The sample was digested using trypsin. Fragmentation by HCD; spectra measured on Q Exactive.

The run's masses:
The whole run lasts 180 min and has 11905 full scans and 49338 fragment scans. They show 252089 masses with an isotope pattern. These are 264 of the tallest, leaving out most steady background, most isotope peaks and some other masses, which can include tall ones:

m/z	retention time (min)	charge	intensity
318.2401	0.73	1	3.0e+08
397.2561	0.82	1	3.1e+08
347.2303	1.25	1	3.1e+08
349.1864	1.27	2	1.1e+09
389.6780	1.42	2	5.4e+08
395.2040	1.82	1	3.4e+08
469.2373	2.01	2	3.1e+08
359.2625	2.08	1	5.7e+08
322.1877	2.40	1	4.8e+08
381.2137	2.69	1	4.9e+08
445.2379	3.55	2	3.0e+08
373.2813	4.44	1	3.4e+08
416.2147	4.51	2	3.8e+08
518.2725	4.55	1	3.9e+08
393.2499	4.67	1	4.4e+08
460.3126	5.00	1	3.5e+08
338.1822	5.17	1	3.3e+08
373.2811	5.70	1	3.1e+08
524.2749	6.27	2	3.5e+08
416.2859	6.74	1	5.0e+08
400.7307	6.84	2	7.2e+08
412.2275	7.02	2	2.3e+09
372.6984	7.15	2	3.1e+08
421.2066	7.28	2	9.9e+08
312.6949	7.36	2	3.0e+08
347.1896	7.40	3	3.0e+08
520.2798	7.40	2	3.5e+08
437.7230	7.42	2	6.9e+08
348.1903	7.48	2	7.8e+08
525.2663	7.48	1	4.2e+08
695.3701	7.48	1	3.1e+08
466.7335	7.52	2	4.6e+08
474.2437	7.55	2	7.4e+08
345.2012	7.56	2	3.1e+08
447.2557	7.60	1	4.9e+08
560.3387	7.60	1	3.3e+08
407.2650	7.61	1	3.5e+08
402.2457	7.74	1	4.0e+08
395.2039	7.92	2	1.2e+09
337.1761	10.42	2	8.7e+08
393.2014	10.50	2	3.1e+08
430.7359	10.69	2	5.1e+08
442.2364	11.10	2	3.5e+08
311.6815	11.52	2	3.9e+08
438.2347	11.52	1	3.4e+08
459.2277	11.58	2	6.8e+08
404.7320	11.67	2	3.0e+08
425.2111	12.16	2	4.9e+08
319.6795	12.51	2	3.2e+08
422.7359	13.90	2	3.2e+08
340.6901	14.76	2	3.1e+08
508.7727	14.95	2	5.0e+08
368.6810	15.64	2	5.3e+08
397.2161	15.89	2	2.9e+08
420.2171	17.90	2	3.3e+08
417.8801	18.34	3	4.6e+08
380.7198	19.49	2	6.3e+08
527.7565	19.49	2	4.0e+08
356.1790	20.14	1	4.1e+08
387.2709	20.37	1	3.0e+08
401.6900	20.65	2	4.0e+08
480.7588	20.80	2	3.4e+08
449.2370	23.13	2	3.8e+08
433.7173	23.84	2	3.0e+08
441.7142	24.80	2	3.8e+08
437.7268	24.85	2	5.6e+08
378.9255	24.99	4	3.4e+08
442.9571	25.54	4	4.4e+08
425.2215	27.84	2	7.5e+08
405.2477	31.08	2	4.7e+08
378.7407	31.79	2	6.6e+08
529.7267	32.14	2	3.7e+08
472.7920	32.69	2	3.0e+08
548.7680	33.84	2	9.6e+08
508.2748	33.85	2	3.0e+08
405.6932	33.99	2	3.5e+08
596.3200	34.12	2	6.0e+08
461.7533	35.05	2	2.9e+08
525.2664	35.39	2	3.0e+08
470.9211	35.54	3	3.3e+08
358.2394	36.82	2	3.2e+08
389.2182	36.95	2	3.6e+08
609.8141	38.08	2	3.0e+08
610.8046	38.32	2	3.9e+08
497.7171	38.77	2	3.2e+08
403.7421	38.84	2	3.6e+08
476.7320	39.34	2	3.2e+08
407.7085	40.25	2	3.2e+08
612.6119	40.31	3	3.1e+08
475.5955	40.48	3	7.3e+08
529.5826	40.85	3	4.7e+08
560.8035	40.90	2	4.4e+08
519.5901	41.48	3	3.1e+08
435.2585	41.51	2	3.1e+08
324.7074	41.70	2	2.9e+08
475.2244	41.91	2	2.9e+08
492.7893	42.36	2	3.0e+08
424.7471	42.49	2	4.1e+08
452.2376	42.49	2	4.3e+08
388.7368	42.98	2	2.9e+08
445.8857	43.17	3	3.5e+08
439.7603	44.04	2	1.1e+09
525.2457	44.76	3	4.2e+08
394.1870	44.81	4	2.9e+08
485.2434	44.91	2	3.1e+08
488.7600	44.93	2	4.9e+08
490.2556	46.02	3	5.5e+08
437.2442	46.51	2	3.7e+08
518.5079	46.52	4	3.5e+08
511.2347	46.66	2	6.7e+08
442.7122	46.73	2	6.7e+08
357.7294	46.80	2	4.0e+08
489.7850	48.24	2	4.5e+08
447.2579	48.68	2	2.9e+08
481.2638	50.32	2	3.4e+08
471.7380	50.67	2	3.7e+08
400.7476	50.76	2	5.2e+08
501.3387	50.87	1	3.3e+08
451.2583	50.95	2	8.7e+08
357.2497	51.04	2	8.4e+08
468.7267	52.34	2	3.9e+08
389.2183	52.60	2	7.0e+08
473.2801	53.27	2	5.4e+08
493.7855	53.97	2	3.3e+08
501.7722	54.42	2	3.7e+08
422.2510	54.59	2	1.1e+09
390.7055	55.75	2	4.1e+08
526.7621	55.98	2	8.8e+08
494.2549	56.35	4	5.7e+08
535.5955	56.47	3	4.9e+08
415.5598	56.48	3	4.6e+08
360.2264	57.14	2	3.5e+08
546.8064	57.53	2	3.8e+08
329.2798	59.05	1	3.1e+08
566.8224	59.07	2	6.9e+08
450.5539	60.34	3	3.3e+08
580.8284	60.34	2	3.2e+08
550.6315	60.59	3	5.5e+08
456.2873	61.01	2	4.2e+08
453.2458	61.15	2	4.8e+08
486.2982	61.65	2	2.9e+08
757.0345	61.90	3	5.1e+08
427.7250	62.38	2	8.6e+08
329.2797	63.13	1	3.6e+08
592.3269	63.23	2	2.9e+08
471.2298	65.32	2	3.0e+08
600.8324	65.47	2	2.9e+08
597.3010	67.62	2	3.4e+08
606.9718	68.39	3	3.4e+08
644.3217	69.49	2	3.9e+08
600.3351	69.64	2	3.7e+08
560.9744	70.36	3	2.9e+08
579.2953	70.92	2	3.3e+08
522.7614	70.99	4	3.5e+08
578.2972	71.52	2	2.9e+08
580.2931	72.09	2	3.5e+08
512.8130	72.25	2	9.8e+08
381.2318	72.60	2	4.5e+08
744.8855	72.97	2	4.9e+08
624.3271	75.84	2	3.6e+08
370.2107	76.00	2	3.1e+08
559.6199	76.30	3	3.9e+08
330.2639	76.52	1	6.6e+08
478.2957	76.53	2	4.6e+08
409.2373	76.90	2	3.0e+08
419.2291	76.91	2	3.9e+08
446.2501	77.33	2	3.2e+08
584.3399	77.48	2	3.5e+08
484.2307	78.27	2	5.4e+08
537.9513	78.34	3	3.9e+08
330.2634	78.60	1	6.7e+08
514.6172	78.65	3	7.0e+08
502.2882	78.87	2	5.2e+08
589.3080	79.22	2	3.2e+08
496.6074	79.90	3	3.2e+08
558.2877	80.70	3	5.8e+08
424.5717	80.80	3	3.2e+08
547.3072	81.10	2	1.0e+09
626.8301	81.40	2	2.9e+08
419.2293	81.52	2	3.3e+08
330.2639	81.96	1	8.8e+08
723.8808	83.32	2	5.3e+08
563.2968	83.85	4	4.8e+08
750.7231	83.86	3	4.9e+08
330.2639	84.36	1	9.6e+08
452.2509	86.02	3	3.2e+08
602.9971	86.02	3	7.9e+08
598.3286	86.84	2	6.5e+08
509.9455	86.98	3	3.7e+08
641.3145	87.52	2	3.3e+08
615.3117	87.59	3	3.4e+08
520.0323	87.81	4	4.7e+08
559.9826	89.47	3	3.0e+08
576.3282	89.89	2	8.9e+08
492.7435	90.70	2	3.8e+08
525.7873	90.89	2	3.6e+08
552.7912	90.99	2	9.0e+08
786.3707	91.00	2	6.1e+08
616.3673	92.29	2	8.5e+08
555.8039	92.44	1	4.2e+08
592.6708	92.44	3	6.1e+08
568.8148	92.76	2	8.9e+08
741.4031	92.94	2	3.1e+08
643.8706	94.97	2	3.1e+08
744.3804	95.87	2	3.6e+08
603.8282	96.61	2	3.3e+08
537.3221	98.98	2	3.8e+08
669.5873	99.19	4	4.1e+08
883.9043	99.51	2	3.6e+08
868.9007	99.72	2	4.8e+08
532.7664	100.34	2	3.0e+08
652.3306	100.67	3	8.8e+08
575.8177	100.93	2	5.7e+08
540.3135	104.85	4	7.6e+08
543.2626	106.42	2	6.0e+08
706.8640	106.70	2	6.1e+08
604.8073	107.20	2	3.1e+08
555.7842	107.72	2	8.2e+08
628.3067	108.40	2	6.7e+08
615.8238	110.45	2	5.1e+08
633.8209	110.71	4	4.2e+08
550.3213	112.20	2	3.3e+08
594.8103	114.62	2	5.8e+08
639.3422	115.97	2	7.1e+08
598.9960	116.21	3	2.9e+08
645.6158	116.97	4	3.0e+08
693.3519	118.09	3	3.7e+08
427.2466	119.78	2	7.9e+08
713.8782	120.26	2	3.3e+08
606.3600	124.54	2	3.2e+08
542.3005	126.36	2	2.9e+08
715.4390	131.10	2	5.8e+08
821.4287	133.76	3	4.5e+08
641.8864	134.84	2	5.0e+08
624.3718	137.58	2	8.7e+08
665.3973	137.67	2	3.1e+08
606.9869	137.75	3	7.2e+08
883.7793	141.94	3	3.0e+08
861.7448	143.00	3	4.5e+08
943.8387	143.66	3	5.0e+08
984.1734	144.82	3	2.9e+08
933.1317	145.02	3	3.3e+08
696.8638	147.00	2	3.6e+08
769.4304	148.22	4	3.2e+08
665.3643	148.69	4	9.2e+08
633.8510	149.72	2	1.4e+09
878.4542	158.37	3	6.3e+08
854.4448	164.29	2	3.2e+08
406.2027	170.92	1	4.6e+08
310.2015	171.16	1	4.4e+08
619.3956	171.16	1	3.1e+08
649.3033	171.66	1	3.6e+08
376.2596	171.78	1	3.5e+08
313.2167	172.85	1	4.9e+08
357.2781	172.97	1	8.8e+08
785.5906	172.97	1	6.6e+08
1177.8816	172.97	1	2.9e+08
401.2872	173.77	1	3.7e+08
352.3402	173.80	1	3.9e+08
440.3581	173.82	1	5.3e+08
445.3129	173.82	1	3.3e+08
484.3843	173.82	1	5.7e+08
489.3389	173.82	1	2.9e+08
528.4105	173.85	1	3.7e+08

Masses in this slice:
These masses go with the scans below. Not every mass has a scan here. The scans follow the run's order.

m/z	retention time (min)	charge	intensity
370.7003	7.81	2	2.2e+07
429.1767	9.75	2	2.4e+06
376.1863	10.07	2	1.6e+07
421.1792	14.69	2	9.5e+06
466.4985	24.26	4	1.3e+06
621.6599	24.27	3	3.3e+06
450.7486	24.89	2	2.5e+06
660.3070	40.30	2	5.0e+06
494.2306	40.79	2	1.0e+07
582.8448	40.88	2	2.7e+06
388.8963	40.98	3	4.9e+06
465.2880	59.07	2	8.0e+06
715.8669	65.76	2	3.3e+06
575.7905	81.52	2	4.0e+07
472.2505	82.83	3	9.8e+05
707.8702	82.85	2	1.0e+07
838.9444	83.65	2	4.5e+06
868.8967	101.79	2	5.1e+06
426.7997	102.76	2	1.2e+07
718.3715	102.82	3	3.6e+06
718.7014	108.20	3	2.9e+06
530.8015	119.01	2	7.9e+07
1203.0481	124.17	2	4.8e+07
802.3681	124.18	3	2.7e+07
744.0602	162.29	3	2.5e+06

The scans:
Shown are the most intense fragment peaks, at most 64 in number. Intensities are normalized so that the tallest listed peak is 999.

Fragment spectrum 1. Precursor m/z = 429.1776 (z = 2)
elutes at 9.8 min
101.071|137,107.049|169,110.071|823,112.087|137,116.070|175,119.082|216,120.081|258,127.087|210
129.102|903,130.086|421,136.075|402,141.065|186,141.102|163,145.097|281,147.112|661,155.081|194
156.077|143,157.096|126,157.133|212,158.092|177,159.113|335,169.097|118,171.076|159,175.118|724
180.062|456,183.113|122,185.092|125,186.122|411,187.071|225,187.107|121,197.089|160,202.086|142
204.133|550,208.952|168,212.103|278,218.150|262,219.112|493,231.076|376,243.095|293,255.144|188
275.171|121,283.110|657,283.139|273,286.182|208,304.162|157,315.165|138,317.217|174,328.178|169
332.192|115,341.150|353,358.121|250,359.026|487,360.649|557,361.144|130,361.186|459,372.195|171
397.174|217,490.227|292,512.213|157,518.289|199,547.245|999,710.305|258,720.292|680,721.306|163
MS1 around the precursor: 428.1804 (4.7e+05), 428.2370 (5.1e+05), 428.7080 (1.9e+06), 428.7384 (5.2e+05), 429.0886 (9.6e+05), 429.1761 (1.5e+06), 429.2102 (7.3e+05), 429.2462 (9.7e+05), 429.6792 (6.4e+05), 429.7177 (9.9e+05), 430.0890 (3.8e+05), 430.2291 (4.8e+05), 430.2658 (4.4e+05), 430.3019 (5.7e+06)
Assignments: y1 = 175.118; y2 = 304.162; y3 = 361.186; y4 = 490.227; y5 = 547.245; y6 = 710.305; y1-NH3 = 158.092; a2 = 283.110; precursor-CH4SO++ = 397.174; imm(R-NH3) = 112.087; imm(Y) = 136.075
Best hit: M[+15.9949]YGEGER [99%]

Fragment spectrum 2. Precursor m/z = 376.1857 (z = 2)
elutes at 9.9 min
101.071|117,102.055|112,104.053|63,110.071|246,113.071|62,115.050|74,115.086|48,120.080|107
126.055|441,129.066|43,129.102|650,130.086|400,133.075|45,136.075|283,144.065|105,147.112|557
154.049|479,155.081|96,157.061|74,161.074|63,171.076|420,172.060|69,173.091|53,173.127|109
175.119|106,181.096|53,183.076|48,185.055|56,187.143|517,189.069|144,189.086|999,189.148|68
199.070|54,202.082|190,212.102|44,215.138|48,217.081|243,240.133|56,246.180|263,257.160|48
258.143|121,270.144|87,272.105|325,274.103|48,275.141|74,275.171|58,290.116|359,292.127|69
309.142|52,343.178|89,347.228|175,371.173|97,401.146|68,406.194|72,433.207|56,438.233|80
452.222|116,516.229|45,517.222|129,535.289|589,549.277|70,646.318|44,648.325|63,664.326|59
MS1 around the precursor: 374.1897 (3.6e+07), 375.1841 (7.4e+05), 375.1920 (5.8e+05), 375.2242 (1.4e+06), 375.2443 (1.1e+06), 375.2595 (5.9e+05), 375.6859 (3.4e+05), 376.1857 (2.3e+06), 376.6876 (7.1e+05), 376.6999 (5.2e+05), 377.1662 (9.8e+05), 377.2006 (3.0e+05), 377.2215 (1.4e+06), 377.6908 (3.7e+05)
Assignments: y1 = 147.112; y2 = 246.180; y3 = 347.228; y5 = 535.289; y6 = 664.326; b2 = 217.081; b3 = 274.103; y1-H2O = 129.102; y1-NH3 = 130.086; y6-H2O = 646.318; b2-H2O = 199.070; a2 = 189.086; internal GMT-H2O = 272.105; internal GMT = 290.116; imm(E) = 102.055; imm(M) = 104.053
Best hit: SEGMTVK [90%]

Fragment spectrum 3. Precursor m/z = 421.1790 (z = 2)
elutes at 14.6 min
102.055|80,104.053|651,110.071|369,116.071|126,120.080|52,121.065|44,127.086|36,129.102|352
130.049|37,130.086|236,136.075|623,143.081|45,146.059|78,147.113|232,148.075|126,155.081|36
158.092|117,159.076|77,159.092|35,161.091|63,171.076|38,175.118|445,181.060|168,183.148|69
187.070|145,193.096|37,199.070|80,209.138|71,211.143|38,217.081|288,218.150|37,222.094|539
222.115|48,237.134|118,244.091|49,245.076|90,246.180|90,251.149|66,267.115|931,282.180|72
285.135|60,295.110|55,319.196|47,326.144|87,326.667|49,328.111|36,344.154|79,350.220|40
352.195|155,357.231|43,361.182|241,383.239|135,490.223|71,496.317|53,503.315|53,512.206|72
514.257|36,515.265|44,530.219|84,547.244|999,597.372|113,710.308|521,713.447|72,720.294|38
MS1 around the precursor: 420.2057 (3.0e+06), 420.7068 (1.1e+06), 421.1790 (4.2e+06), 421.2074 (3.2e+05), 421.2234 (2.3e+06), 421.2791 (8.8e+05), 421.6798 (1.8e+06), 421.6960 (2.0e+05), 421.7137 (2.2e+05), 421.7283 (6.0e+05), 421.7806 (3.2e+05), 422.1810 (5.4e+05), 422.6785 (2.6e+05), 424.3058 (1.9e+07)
Relative to scan 1, this peptide measures about 16.00 Da lighter. Recurring here: scan 1's y1, y3, y4, y5 and y6.
Assignments: y1 = 175.118; y3 = 361.182; y4 = 490.223; y5 = 547.244; y6 = 710.308; b2 = 295.110; y1-NH3 = 158.092; y3-NH3 = 344.154; y5-NH3 = 530.219; a2 = 267.115; internal GE-CO = 159.076; internal GE = 187.070; internal GEG = 244.091; imm(E) = 102.055; imm(M) = 104.053; imm(Y) = 136.075
Best hit: MYGEGER [95%]

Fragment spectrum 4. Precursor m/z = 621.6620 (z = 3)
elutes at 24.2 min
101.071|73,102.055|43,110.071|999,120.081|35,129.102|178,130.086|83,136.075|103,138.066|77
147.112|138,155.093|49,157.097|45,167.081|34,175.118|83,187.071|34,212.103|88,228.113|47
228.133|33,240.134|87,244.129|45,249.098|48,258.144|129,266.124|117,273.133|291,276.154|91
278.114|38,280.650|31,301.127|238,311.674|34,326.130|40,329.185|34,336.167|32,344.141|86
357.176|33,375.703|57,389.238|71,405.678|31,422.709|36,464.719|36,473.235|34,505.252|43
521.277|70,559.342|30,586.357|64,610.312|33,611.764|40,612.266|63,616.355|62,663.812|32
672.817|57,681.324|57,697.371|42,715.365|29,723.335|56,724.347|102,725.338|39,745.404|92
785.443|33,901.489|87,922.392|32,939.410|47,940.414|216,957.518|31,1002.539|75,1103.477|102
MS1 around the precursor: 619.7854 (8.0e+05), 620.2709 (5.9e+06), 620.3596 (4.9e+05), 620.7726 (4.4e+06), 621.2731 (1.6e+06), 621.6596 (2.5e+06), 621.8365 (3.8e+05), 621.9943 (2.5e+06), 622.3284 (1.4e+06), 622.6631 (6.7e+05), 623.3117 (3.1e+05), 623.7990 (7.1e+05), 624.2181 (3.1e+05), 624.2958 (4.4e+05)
Assignments: y1 = 147.112; y2 = 276.154; y3 = 389.238; y5 = 559.342; y6 = 616.355; y7 = 745.404; y9 = 901.489; y10 = 1002.539; b2 = 266.124; b13++ = 681.324; y1-H2O = 129.102; y1-NH3 = 130.086; y2-H2O = 258.144; b2-NH3 = 249.098; b6-H2O = 715.365; b7-NH3++ = 422.709; b8-NH3++ = 473.235; b13-NH3++ = 672.817; internal GV = 157.097; internal EG = 187.071; internal PN = 212.103; internal GGI = 228.133; internal EGGI = 357.176; imm(Q) = 101.071; imm(E) = 102.055; imm(H) = 110.071
Best hit: HQKPNQQTGVEGGIIEK [99%]

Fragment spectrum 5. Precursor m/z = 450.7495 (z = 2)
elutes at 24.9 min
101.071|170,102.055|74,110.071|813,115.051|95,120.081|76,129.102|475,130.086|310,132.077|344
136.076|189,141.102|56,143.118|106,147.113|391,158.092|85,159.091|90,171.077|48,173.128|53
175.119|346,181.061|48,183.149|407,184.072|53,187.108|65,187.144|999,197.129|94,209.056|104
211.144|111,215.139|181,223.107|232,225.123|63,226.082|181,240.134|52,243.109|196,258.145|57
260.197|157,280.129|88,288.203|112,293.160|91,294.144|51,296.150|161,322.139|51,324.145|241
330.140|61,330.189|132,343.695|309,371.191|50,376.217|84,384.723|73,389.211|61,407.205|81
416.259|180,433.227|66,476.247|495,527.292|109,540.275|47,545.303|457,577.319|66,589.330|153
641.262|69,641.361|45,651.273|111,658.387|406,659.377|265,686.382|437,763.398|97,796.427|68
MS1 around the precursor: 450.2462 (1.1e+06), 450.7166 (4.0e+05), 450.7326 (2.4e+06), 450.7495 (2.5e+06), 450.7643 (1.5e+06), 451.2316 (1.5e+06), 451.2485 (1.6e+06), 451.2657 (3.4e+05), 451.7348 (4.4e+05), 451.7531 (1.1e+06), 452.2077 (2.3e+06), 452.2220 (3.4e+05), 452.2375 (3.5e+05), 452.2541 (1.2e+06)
Assignments: y1 = 175.119; y2 = 288.203; y3 = 416.259; y4 = 545.303; y5 = 658.387; b2 = 243.109; y1-NH3 = 158.092; y4-H2O = 527.292; y5-NH3 = 641.361; y6-H2O++ = 384.723; b2-NH3 = 226.082; imm(Q) = 101.071; imm(E) = 102.055
Best hit: NQIEQIR [99%]

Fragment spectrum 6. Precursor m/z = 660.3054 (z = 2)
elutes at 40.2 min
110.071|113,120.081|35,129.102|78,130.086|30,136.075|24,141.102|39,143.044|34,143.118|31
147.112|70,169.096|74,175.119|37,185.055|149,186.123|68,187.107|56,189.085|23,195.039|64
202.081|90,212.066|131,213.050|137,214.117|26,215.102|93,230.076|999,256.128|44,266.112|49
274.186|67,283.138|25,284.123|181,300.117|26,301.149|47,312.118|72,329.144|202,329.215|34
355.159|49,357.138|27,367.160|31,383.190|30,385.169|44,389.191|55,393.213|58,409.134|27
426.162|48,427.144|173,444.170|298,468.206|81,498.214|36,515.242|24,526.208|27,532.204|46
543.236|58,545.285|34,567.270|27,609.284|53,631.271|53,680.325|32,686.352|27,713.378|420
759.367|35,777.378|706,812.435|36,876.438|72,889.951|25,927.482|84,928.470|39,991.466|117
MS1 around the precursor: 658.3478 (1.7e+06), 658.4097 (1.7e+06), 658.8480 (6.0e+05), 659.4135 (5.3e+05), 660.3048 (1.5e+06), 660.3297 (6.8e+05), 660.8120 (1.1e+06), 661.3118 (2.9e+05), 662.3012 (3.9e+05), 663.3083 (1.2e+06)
Assignments: y1 = 147.112; y5 = 609.284; y7 = 777.378; y7++ = 389.191; y8 = 876.438; y9 = 991.466; b2 = 230.076; b3 = 329.144; b4 = 444.170; b5 = 543.236; y1-H2O = 129.102; y1-NH3 = 130.086; y7-H2O = 759.367; b2-H2O = 212.066; b2-NH3 = 213.050; b3-NH3 = 312.118; b4-H2O = 426.162; b4-NH3 = 427.144; b5-NH3 = 526.208; a2 = 202.081; a3 = 301.149; internal PA-CO = 141.102; internal PA = 169.096; internal NV-CO = 186.123; internal VD-CO = 187.107; internal NV = 214.117; internal VD = 215.102
Best hit: DNVDVPACEMVK [99%]

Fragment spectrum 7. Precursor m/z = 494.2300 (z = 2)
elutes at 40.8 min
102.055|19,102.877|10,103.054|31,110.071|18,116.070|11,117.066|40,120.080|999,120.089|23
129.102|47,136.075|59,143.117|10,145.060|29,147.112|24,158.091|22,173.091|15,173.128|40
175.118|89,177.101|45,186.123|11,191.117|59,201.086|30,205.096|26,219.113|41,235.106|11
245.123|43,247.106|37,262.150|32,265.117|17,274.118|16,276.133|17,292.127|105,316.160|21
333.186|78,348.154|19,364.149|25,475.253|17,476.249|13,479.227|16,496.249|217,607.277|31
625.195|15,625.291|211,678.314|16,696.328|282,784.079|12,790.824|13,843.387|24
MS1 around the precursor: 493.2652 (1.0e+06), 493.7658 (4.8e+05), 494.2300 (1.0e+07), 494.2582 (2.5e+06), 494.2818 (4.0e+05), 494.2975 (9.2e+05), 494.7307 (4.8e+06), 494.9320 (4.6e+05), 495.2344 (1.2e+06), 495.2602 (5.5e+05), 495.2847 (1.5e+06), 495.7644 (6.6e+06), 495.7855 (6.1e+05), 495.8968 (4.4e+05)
Assignments: y1 = 175.118; y2 = 262.150; y3 = 333.186; y4 = 496.249; y5 = 625.291; y6 = 696.328; y7 = 843.387; b2 = 145.060; b3 = 292.127; y1-NH3 = 158.091; y2-NH3 = 245.123; y3-NH3 = 316.160; y4-NH3 = 479.227; y5-H2O = 607.277; y6-H2O = 678.314; b3-H2O = 274.118; a2 = 117.066; internal AE-CO = 173.091; internal GF-CO = 177.101; internal FA-CO = 191.117; internal AE = 201.086; internal GF = 205.096; internal FA = 219.113; internal YA = 235.106; internal GFA = 276.133; internal FAE = 348.154; internal AEY = 364.149; imm(E) = 102.055; imm(F) = 120.080; imm(Y) = 136.075
Best hit: SGFAEYASR [99%]

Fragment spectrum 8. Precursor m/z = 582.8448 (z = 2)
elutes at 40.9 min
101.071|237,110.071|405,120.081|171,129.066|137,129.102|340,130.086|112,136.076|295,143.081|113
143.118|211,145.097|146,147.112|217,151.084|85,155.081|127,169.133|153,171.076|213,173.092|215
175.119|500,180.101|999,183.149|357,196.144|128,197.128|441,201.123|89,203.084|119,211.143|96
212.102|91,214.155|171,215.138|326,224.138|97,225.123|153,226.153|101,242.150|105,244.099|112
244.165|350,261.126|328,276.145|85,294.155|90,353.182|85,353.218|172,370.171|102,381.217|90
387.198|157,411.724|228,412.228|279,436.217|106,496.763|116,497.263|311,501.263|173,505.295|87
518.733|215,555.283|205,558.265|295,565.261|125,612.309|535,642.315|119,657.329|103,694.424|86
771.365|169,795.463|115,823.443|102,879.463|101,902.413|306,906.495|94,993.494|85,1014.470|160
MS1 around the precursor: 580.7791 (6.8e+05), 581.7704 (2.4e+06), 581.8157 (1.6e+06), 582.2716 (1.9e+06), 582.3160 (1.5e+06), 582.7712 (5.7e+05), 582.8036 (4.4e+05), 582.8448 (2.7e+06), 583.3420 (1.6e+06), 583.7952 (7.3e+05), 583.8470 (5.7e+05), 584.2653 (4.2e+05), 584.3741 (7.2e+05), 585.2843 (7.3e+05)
Assignments: y1 = 147.112; y2 = 244.165; y3 = 381.217; y6 = 694.424; y7 = 795.463; b2 = 242.150; y1-H2O = 129.102; y1-NH3 = 130.086; y2-H2O = 226.153; y8-NH3 = 906.495; b2-H2O = 224.138; b2-NH3 = 225.123; b3-NH3 = 353.182; a1 = 101.071; a2 = 214.155; imm(H) = 110.071
Best hit: QLQTLLSHPK [90%]

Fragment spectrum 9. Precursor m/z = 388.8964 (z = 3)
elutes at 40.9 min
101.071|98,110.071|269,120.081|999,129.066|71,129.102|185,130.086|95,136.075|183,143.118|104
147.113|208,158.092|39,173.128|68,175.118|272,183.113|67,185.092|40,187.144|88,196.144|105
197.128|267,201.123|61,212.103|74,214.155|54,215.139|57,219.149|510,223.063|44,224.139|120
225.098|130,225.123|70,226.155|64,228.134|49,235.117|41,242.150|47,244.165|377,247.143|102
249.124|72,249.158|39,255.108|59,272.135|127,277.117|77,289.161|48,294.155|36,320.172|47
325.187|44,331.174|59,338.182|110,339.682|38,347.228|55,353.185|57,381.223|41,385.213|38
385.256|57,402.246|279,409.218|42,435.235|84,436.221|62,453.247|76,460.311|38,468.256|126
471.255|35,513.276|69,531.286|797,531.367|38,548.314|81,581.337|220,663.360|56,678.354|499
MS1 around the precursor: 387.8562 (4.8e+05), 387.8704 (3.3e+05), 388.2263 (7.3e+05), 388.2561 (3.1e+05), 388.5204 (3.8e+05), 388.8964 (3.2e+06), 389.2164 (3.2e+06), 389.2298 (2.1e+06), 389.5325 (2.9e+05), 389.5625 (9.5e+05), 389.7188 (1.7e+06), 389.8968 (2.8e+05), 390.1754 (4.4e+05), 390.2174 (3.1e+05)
The same neutral mass as scan 8, at another charge and at about the same time. Shared peaks include scan 8's b2, y1, y2 and y3.
Assignments: y1 = 147.113; y2 = 244.165; y3 = 381.223; y4 = 468.256; y5 = 581.337; b2 = 242.150; b4 = 471.255; y1-H2O = 129.102; y1-NH3 = 130.086; y2-H2O = 226.155; b2-H2O = 224.139; b2-NH3 = 225.123; b3-NH3 = 353.185; b4-H2O = 453.247; a1 = 101.071; a2 = 214.155; internal LSH-H2O = 320.172; internal LSH = 338.182; internal LSHP = 435.235; imm(H) = 110.071
Best hit: QLQTLLSHPK [99%]

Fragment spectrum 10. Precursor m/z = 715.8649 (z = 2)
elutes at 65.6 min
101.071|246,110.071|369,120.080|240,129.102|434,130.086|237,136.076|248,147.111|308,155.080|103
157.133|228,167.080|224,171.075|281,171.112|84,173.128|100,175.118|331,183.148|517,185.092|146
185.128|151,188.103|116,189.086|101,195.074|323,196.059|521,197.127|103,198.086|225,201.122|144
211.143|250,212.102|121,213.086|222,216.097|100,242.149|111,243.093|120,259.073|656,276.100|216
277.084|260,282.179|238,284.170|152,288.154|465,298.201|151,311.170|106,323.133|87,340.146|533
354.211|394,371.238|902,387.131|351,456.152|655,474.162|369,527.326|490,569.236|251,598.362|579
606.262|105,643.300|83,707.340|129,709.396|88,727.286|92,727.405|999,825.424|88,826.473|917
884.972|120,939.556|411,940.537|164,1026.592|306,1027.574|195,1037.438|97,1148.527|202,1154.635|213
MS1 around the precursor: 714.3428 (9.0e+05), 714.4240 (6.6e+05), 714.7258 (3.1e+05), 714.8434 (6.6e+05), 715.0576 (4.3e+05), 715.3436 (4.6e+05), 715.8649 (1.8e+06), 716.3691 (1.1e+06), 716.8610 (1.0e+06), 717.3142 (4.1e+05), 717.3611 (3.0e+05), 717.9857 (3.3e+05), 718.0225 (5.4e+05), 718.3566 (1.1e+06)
Assignments: y1 = 175.118; y3 = 371.238; y5 = 527.326; y6 = 598.362; y7 = 727.405; y8 = 826.473; y9 = 939.556; y10 = 1026.592; y11 = 1154.635; b2 = 277.084; y3-NH3 = 354.211; y7-H2O = 709.396; b2-CH4SO = 213.086; b2-H2O = 259.073; b3-H2O = 387.131; b4-H2O = 474.162; internal SL-CO = 173.128; internal QS-CO = 188.103; internal VP = 197.127; internal QS-H2O = 198.086; internal SL = 201.122; internal QS = 216.097; internal M[+15.9949]Q = 276.100; imm(Q) = 101.071
Best hit: EM[+15.9949]QSLVEAGVPVR [99%]

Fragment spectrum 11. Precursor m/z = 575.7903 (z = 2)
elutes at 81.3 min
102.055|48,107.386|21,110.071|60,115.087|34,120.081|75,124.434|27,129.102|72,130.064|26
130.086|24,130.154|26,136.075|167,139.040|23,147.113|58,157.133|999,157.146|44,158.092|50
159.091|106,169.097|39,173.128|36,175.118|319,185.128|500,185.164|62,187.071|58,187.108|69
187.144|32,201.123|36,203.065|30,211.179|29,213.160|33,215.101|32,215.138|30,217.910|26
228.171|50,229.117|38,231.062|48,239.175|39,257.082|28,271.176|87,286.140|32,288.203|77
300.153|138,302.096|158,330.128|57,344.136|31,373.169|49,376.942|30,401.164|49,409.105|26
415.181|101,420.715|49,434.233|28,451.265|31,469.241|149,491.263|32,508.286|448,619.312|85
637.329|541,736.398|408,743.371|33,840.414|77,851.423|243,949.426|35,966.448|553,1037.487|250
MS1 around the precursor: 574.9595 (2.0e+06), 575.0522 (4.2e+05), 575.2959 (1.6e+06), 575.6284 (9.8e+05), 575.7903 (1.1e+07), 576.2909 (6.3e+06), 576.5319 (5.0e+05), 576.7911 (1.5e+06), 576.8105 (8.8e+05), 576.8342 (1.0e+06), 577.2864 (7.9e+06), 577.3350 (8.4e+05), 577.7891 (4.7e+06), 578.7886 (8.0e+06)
Assignments: y1 = 175.118; y2 = 288.203; y3 = 451.265; y4 = 508.286; y5 = 637.329; y6 = 736.398; y7 = 851.423; y8 = 966.448; y9 = 1037.487; b2 = 185.128; b3 = 300.153; b4 = 415.181; y1-NH3 = 158.092; y2-NH3 = 271.176; y4-NH3 = 491.263; y5-H2O = 619.312; y8-NH3 = 949.426; a2 = 157.133; internal AD = 187.071; internal DV-CO = 187.108; internal VE-CO = 201.123; internal DD-CO = 203.065; internal DV = 215.101; internal VE = 229.117; internal DD = 231.062; internal VEG = 286.140; internal ADD = 302.096; internal DDV = 330.128; internal ADDV = 401.164; imm(E) = 102.055; imm(Y) = 136.075
Best hit: LADDVEGYLR [99%]

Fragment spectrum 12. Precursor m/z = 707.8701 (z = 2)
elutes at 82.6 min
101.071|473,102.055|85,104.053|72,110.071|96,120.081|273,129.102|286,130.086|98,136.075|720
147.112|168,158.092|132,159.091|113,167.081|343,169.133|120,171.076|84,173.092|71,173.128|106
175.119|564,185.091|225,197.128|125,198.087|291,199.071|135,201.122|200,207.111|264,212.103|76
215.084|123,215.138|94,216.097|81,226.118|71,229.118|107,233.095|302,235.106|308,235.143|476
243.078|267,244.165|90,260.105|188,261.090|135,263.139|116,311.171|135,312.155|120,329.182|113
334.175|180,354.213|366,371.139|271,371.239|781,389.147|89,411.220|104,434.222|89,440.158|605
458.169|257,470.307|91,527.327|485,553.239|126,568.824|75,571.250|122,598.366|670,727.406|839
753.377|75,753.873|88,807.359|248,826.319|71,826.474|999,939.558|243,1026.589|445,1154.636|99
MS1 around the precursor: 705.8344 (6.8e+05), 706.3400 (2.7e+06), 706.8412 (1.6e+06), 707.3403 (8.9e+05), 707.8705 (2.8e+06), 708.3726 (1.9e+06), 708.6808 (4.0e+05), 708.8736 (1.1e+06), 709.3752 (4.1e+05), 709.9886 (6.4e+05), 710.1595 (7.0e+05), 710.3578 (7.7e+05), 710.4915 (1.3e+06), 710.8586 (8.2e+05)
Relative to scan 10, the neutral mass is about 15.99 Da lighter. Shared peaks include that scan's y1, y3, y5, y6, y7, y8, y9 and y10. Shifted by that mass: scan 10's b2 to 261.090.
Assignments: y1 = 175.119; y3 = 371.239; y4 = 470.307; y5 = 527.327; y6 = 598.366; y7 = 727.406; y8 = 826.474; y9 = 939.558; y10 = 1026.589; b2 = 261.090; b3 = 389.147; y1-NH3 = 158.092; y3-NH3 = 354.213; y11-H2O++ = 568.824; b2-H2O = 243.078; b3-H2O = 371.139; b4-H2O = 458.169; b5-H2O = 571.250; a1 = 102.055; a2 = 233.095; internal VP-CO = 169.133; internal SL-CO = 173.128; internal VP = 197.128; internal QS-H2O = 198.087; internal SL = 201.122; internal QS = 216.097; internal VE = 229.118; internal MQ = 260.105; internal QSL-H2O = 311.171; internal QSL = 329.182; imm(Q) = 101.071; imm(M) = 104.053
Best hit: EMQSLVEAGVPVR [99%]

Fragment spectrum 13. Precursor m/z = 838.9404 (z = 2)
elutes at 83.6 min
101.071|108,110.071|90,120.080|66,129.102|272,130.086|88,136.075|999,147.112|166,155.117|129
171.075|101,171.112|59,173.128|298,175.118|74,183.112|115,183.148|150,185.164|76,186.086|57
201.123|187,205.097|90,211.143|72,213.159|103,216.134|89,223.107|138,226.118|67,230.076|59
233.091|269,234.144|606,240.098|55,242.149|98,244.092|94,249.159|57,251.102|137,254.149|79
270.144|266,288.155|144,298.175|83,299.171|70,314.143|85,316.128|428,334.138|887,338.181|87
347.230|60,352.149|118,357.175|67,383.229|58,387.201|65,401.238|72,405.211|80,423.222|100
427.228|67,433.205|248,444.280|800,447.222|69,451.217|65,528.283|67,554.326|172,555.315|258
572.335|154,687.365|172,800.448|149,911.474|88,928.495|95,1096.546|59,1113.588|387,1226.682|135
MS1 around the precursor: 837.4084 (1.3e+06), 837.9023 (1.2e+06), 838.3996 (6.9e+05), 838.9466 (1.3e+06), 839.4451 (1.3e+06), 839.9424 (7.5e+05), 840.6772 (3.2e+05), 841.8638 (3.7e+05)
Assignments: y1 = 147.112; y2 = 234.144; y3 = 347.230; y4 = 444.280; y5 = 572.335; y6 = 687.365; y7 = 800.448; y10 = 1113.588; b2 = 251.102; b3 = 352.149; b4 = 451.217; y1-H2O = 129.102; y1-NH3 = 130.086; y2-H2O = 216.134; y5-H2O = 554.326; y5-NH3 = 555.315; y8-NH3 = 911.474; b2-H2O = 233.091; b3-H2O = 334.138; b4-H2O = 433.205; a2 = 223.107; a4 = 423.222; internal LG = 171.112; internal TV-CO = 173.128; internal TV-H2O = 183.112; internal PI-CO = 183.148; internal VL-CO = 185.164; internal GQ = 186.086; internal TV = 201.123; internal PI = 211.143; internal VL = 213.159; internal QP = 226.118; internal QL = 242.149; internal DQ = 244.092; internal STV-H2O = 270.144; internal STV = 288.155; internal PIS = 298.175; internal LGQ = 299.171; internal GQQ = 314.143; internal QLD = 357.175; internal STVL = 401.238; internal LGQQ = 427.228; imm(Q) = 101.071; imm(Y) = 136.075
Best hit: YSTVLGQQLDQPISK [99%]

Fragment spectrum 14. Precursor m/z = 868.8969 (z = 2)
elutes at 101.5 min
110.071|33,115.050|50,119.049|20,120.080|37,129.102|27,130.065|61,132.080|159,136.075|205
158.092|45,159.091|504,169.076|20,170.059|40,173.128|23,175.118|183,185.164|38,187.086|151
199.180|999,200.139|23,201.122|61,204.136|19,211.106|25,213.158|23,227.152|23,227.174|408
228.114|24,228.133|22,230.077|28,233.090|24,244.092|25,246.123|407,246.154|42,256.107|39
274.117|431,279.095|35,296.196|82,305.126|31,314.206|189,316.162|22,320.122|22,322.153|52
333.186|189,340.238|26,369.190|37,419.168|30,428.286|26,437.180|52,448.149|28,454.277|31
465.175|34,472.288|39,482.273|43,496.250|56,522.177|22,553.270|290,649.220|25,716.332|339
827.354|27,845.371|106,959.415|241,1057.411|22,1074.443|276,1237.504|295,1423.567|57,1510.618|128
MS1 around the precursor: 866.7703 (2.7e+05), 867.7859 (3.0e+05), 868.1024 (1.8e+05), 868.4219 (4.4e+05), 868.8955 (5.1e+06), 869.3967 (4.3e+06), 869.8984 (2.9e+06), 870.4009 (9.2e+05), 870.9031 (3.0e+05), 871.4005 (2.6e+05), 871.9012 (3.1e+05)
Assignments: no assignments
Best hit: none found

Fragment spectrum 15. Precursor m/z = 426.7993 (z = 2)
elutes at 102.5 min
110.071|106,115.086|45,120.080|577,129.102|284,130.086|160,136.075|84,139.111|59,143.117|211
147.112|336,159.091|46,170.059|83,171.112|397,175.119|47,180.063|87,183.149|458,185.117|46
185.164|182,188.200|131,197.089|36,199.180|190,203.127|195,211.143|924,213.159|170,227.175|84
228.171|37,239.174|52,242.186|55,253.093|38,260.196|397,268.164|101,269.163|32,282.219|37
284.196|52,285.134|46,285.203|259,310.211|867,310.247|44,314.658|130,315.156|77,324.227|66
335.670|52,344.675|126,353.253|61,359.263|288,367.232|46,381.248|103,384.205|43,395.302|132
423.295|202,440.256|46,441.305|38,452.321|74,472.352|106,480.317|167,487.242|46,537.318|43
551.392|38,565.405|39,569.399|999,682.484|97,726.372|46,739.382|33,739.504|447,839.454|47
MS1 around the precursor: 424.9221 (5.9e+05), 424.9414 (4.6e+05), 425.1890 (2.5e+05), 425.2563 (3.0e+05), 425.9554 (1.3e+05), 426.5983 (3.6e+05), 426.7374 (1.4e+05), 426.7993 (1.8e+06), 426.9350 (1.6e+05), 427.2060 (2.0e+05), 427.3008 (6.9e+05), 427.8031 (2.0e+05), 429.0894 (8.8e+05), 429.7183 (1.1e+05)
Assignments: y1 = 147.112; y2 = 260.196; y3 = 359.263; y4 = 472.352; y5 = 569.399; y5++ = 285.203; y6 = 682.484; y7 = 739.504; b2 = 171.112; b3 = 284.196; b4 = 381.248; y1-H2O = 129.102; y1-NH3 = 130.086; y2-H2O = 242.186; a2 = 143.117; a4 = 353.253; internal GLP = 268.164; internal PLV = 310.211; internal LPL = 324.227; internal LPLV = 423.295
Best hit: LGLPLVLK [85%]; or LGLPIVLK [10%]

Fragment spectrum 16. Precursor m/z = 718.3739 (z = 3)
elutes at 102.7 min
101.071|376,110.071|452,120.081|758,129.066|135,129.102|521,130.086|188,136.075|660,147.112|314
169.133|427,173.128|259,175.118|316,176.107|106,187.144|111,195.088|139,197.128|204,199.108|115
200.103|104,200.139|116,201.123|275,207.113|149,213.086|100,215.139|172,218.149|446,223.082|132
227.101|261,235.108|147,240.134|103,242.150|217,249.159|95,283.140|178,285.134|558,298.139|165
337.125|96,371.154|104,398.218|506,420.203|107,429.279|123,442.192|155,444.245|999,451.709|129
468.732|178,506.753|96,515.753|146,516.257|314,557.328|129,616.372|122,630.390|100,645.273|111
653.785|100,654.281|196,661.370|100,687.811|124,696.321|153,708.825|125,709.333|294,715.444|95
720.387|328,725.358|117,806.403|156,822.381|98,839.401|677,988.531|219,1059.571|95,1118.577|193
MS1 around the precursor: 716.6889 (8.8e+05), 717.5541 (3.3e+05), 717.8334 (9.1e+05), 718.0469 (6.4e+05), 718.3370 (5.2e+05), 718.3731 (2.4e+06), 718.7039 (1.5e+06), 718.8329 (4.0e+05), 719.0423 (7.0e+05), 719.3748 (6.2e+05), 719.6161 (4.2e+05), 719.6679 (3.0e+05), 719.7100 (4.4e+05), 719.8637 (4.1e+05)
Assignments: y1 = 147.112; y2 = 218.149; y4 = 444.245; y5 = 557.328; y6 = 720.387; y11 = 1118.577; b2 = 285.134; b3 = 398.218; b6 = 725.358; b7 = 839.401; b7++ = 420.203; b8++ = 468.732; y1-H2O = 129.102; y1-NH3 = 130.086; y2-H2O = 200.139; y2-NH3 = 201.123; b7-NH3 = 822.381; internal AG-CO = 101.071; internal AG = 129.066; internal PV-CO = 169.133; internal PV = 197.128; internal PT = 199.108; internal PE = 227.101; internal PEA = 298.139; internal PTEN = 442.192; imm(H) = 110.071; imm(F) = 120.081; imm(Y) = 136.075
Best hit: FHLPTENPVAGNGVYLPEAK [99%]

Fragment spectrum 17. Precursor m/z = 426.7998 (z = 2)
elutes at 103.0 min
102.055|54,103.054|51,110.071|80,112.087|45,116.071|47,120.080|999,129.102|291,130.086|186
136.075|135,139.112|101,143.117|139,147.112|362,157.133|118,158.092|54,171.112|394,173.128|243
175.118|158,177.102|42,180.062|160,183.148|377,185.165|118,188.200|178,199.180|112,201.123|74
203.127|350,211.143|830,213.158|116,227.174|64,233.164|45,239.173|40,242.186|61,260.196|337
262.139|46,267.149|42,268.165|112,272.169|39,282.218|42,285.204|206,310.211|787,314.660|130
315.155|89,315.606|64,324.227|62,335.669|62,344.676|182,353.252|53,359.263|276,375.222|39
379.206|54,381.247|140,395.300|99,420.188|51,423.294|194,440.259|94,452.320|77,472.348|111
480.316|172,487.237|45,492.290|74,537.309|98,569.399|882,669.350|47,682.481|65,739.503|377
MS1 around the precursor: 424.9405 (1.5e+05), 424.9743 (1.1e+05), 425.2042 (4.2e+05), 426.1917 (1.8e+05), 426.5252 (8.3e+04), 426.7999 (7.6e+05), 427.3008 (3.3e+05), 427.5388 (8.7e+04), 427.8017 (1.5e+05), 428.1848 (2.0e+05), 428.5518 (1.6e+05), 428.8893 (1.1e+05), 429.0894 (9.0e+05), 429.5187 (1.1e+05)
The same precursor as scan 15. Recurring here: that scan's y1, y2, y3, y4, y5, y5++, y6 and y7.
Assignments: y1 = 147.112; y2 = 260.196; y3 = 359.263; y4 = 472.348; y5 = 569.399; y5++ = 285.204; y6 = 682.481; y7 = 739.503; b2 = 171.112; b4 = 381.247; y1-H2O = 129.102; y1-NH3 = 130.086; y2-H2O = 242.186; a2 = 143.117; a4 = 353.252; internal GLP = 268.165; internal PLV = 310.211; internal LPL = 324.227; internal LPLV = 423.294
Best hit: LGLPLVLK [85%]; or LGLPIVLK [10%]

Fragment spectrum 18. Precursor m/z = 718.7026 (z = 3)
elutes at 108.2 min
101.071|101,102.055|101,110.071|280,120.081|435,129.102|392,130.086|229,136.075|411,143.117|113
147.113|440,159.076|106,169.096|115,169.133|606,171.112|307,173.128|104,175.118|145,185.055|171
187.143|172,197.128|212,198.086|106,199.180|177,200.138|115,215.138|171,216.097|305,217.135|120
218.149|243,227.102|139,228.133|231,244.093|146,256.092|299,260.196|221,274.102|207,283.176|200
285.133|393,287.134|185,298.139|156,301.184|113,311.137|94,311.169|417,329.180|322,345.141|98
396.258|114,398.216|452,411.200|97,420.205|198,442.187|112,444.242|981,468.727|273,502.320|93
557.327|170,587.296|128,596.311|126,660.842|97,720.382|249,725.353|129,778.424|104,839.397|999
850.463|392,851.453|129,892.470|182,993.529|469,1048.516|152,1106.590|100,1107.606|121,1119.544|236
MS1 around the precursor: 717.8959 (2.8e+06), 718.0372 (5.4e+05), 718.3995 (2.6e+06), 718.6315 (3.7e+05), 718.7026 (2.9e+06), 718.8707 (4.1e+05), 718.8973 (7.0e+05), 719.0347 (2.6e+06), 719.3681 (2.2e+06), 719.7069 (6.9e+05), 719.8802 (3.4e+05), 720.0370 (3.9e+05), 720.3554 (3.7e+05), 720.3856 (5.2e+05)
Relative to scan 16, the neutral mass is about 0.99 Da heavier. Recurring here: that scan's b7, b7++, b8++, y1, y2, y4, y5 and y6. Shifted by that mass: scan 16's y11 to 1119.544.
Assignments: y1 = 147.113; y2 = 218.149; y4 = 444.242; y5 = 557.327; y6 = 720.382; y10 = 1048.516; y11 = 1119.544; b2 = 285.133; b3 = 398.216; b5 = 596.311; b6 = 725.353; b7 = 839.397; b7++ = 420.205; b8++ = 468.727; y1-H2O = 129.102; y1-NH3 = 130.086; y2-H2O = 200.138; y3-H2O = 329.180; b7-H2O++ = 411.200; internal VA-CO = 143.117; internal PV-CO = 169.133; internal VA = 171.112; internal PV = 197.128; internal EN-CO = 216.097; internal PE = 227.102; internal VAG = 228.133; internal EN = 244.093; internal PEA = 298.139; internal NPV = 311.169; internal TEN = 345.141; internal PTEN = 442.187; imm(E) = 102.055; imm(H) = 110.071; imm(F) = 120.081; imm(Y) = 136.075
Best hit: FHLPTENPVAGN[+0.9840]GVYLPEAK [90%]

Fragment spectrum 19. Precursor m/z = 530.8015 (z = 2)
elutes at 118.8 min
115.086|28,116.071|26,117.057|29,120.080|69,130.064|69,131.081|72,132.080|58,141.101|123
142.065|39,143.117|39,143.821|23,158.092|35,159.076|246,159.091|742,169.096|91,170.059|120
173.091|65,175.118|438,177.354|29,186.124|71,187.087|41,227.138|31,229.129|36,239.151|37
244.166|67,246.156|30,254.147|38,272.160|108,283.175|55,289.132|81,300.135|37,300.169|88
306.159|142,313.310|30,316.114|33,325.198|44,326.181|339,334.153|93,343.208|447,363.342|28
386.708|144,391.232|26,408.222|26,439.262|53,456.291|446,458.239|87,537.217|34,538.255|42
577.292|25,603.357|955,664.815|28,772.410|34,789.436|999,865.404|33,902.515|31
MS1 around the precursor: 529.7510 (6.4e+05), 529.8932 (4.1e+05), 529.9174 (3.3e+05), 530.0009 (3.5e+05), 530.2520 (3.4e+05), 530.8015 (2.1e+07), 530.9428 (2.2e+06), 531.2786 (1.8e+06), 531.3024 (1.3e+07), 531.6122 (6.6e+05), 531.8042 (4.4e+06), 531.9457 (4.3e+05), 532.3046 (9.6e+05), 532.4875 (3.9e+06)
Assignments: y1 = 175.118; y2 = 246.156; y3 = 343.208; y4 = 456.291; y5 = 603.357; y6 = 789.436; y7 = 902.515; b2 = 159.076; b3 = 272.160; b4 = 458.239; y1-NH3 = 158.092; y2-NH3 = 229.129; y3-H2O = 325.198; y3-NH3 = 326.181; y4-NH3 = 439.262; y6-NH3 = 772.410; y6-NH3++ = 386.708; b3-H2O = 254.147; a2 = 131.081; a3 = 244.166; internal PA-CO = 141.101; internal PA = 169.096; internal IW = 300.169; internal WF-CO = 306.159; internal WF = 334.153; imm(F) = 120.080; imm(W) = 159.091
Best hit: TGIWFLPAR [99%]

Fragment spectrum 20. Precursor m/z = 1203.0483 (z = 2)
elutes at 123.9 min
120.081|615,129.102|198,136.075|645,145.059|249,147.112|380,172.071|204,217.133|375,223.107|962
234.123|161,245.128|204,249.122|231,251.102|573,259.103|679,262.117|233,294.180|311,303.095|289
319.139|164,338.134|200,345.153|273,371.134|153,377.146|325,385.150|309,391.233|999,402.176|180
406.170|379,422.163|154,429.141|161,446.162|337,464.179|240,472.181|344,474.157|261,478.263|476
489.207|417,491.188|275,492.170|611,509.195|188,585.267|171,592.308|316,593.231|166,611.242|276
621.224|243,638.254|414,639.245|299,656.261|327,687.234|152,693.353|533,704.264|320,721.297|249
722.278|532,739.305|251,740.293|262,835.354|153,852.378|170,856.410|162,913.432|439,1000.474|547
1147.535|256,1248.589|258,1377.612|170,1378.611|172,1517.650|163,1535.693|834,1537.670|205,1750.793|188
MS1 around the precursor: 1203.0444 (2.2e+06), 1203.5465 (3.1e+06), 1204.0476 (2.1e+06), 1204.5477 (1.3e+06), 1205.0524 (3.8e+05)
Assignments: y1 = 147.112; y2 = 294.180; y3 = 391.233; y4 = 478.263; y5 = 592.308; y6 = 693.353; y7 = 856.410; y8 = 913.432; y9 = 1000.474; y10 = 1147.535; y11 = 1248.589; y12 = 1377.612; y14 = 1535.693; b2 = 251.102; b3 = 338.134; b5 = 509.195; b6 = 656.261; y1-H2O = 129.102; b4-H2O = 377.146; b5-H2O = 491.188; b5-NH3 = 492.170; b6-H2O = 638.254; b6-NH3 = 639.245; b7-H2O = 739.305; b7-NH3 = 740.293; b8-H2O = 852.378; a2 = 223.107; internal SG = 145.059; internal GN = 172.071; internal PF-CO = 217.133; internal NF-CO = 234.123; internal PF = 245.128; internal FT = 249.122; internal SGN = 259.103; internal NF = 262.117; internal GNF = 319.139; internal SGNF = 406.170; internal YSGN = 422.163; imm(F) = 120.081; imm(Y) = 136.075; y12 isotope = 1378.611
Best hit: SYSGNFTIGTETFSGYTNSPFK [99%]

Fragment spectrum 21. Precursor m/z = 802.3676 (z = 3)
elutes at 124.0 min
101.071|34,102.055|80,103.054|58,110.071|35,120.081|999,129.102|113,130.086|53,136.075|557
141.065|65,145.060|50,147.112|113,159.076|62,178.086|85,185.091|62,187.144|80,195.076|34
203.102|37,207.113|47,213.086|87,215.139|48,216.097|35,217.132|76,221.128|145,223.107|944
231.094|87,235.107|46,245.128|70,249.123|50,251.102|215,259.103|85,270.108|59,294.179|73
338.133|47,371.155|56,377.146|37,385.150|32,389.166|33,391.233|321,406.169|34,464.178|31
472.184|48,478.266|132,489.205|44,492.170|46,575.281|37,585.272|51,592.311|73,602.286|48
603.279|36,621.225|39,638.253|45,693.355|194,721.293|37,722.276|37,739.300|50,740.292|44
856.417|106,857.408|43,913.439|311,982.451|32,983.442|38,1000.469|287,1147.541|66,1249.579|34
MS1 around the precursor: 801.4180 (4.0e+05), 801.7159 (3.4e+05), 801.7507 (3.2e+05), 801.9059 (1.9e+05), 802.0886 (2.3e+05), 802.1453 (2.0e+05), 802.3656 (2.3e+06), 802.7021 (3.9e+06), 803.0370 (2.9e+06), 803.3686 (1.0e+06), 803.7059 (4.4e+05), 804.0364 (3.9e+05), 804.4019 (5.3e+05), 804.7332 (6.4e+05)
Same neutral mass as scan 20, in a different charge state and at about the same time. Shared peaks include that scan's y3, y4, y5, y6, y7, y8, y9 and y10.
Assignments: y1 = 147.112; y2 = 294.179; y3 = 391.233; y4 = 478.266; y5 = 592.311; y6 = 693.355; y7 = 856.417; y8 = 913.439; y9 = 1000.469; y10 = 1147.541; b2 = 251.102; b3 = 338.133; y1-H2O = 129.102; y1-NH3 = 130.086; y5-NH3 = 575.281; y9-H2O = 982.451; y9-NH3 = 983.442; b4-H2O = 377.146; b5-NH3 = 492.170; b6-H2O = 638.253; b7-H2O = 739.300; b7-NH3 = 740.292; a2 = 223.107; internal GT-H2O = 141.065; internal SG = 145.060; internal GT = 159.076; internal SP = 185.091; internal TI-CO = 187.144; internal FS-CO = 207.113; internal TI = 215.139; internal TN = 216.097; internal PF-CO = 217.132; internal FT-CO = 221.128; internal FS = 235.107; internal PF = 245.128; internal FT = 249.123; internal SGN = 259.103; internal GTET = 389.166; internal SGNF = 406.169; imm(E) = 102.055; imm(F) = 120.081; imm(Y) = 136.075
Best hit: SYSGNFTIGTETFSGYTNSPFK [99%]

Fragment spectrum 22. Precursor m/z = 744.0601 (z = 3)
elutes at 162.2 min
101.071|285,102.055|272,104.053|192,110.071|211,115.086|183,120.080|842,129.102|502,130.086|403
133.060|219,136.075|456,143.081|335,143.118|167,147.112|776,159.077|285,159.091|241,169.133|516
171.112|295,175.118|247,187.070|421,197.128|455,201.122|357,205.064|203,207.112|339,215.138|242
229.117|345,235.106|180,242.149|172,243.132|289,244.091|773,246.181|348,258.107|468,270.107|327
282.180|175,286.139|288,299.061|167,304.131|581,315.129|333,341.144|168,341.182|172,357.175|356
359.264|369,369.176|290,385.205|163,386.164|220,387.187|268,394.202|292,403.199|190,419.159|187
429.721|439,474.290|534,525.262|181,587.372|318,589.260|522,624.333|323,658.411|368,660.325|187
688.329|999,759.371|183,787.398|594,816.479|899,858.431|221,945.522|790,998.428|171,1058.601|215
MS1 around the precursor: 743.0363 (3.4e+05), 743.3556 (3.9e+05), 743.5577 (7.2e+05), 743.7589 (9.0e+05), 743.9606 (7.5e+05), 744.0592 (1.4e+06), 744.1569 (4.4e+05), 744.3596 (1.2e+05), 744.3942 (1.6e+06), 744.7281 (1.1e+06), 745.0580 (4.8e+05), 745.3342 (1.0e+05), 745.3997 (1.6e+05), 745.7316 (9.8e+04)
Assignments: y1 = 147.112; y2 = 246.181; y3 = 359.264; y4 = 474.290; y5 = 587.372; y6 = 658.411; y8 = 816.479; y9 = 945.522; y10 = 1058.601; b3 = 304.131; b4 = 403.199; b6 = 589.260; b7 = 688.329; b8 = 787.398; b9 = 858.431; y1-NH3 = 130.086; b6-CH4SO = 525.262; b7-CH4SO = 624.333; a2 = 129.102; internal VAA = 242.149; internal AAD = 258.107; internal VDA = 286.139; internal ADQ = 315.129; internal DQL = 357.175; internal VDAV = 385.205; internal AADQ = 386.164; internal SAID = 387.187; internal GM[+15.9949]VD = 419.159; imm(Q) = 101.071; imm(E) = 102.055; imm(M) = 104.053
Best hit: VGM[+15.9949]VDAVVAADQLEASAIDLVK [99%]

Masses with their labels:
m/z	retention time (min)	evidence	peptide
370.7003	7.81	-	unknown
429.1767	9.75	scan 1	M[+15.9949]YGEGER
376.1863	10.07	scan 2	SEGMTVK
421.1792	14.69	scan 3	MYGEGER
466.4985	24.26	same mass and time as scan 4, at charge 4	HQKPNQQTGVEGGIIEK
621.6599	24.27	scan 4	HQKPNQQTGVEGGIIEK
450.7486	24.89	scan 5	NQIEQIR
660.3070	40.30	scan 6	DNVDVPACEMVK
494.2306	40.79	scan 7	SGFAEYASR
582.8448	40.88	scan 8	QLQTLLSHPK
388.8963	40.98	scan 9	QLQTLLSHPK
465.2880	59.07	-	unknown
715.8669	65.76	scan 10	EM[+15.9949]QSLVEAGVPVR
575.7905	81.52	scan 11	LADDVEGYLR
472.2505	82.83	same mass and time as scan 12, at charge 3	EMQSLVEAGVPVR
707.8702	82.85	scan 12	EMQSLVEAGVPVR
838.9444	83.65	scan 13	YSTVLGQQLDQPISK
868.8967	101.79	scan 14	unknown
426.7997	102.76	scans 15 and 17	LGLPLVLK
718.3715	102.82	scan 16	FHLPTENPVAGNGVYLPEAK
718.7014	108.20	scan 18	FHLPTENPVAGN[+0.9840]GVYLPEAK
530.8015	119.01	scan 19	TGIWFLPAR
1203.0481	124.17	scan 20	SYSGNFTIGTETFSGYTNSPFK
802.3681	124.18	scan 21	SYSGNFTIGTETFSGYTNSPFK
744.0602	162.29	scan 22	VGM[+15.9949]VDAVVAADQLEASAIDLVK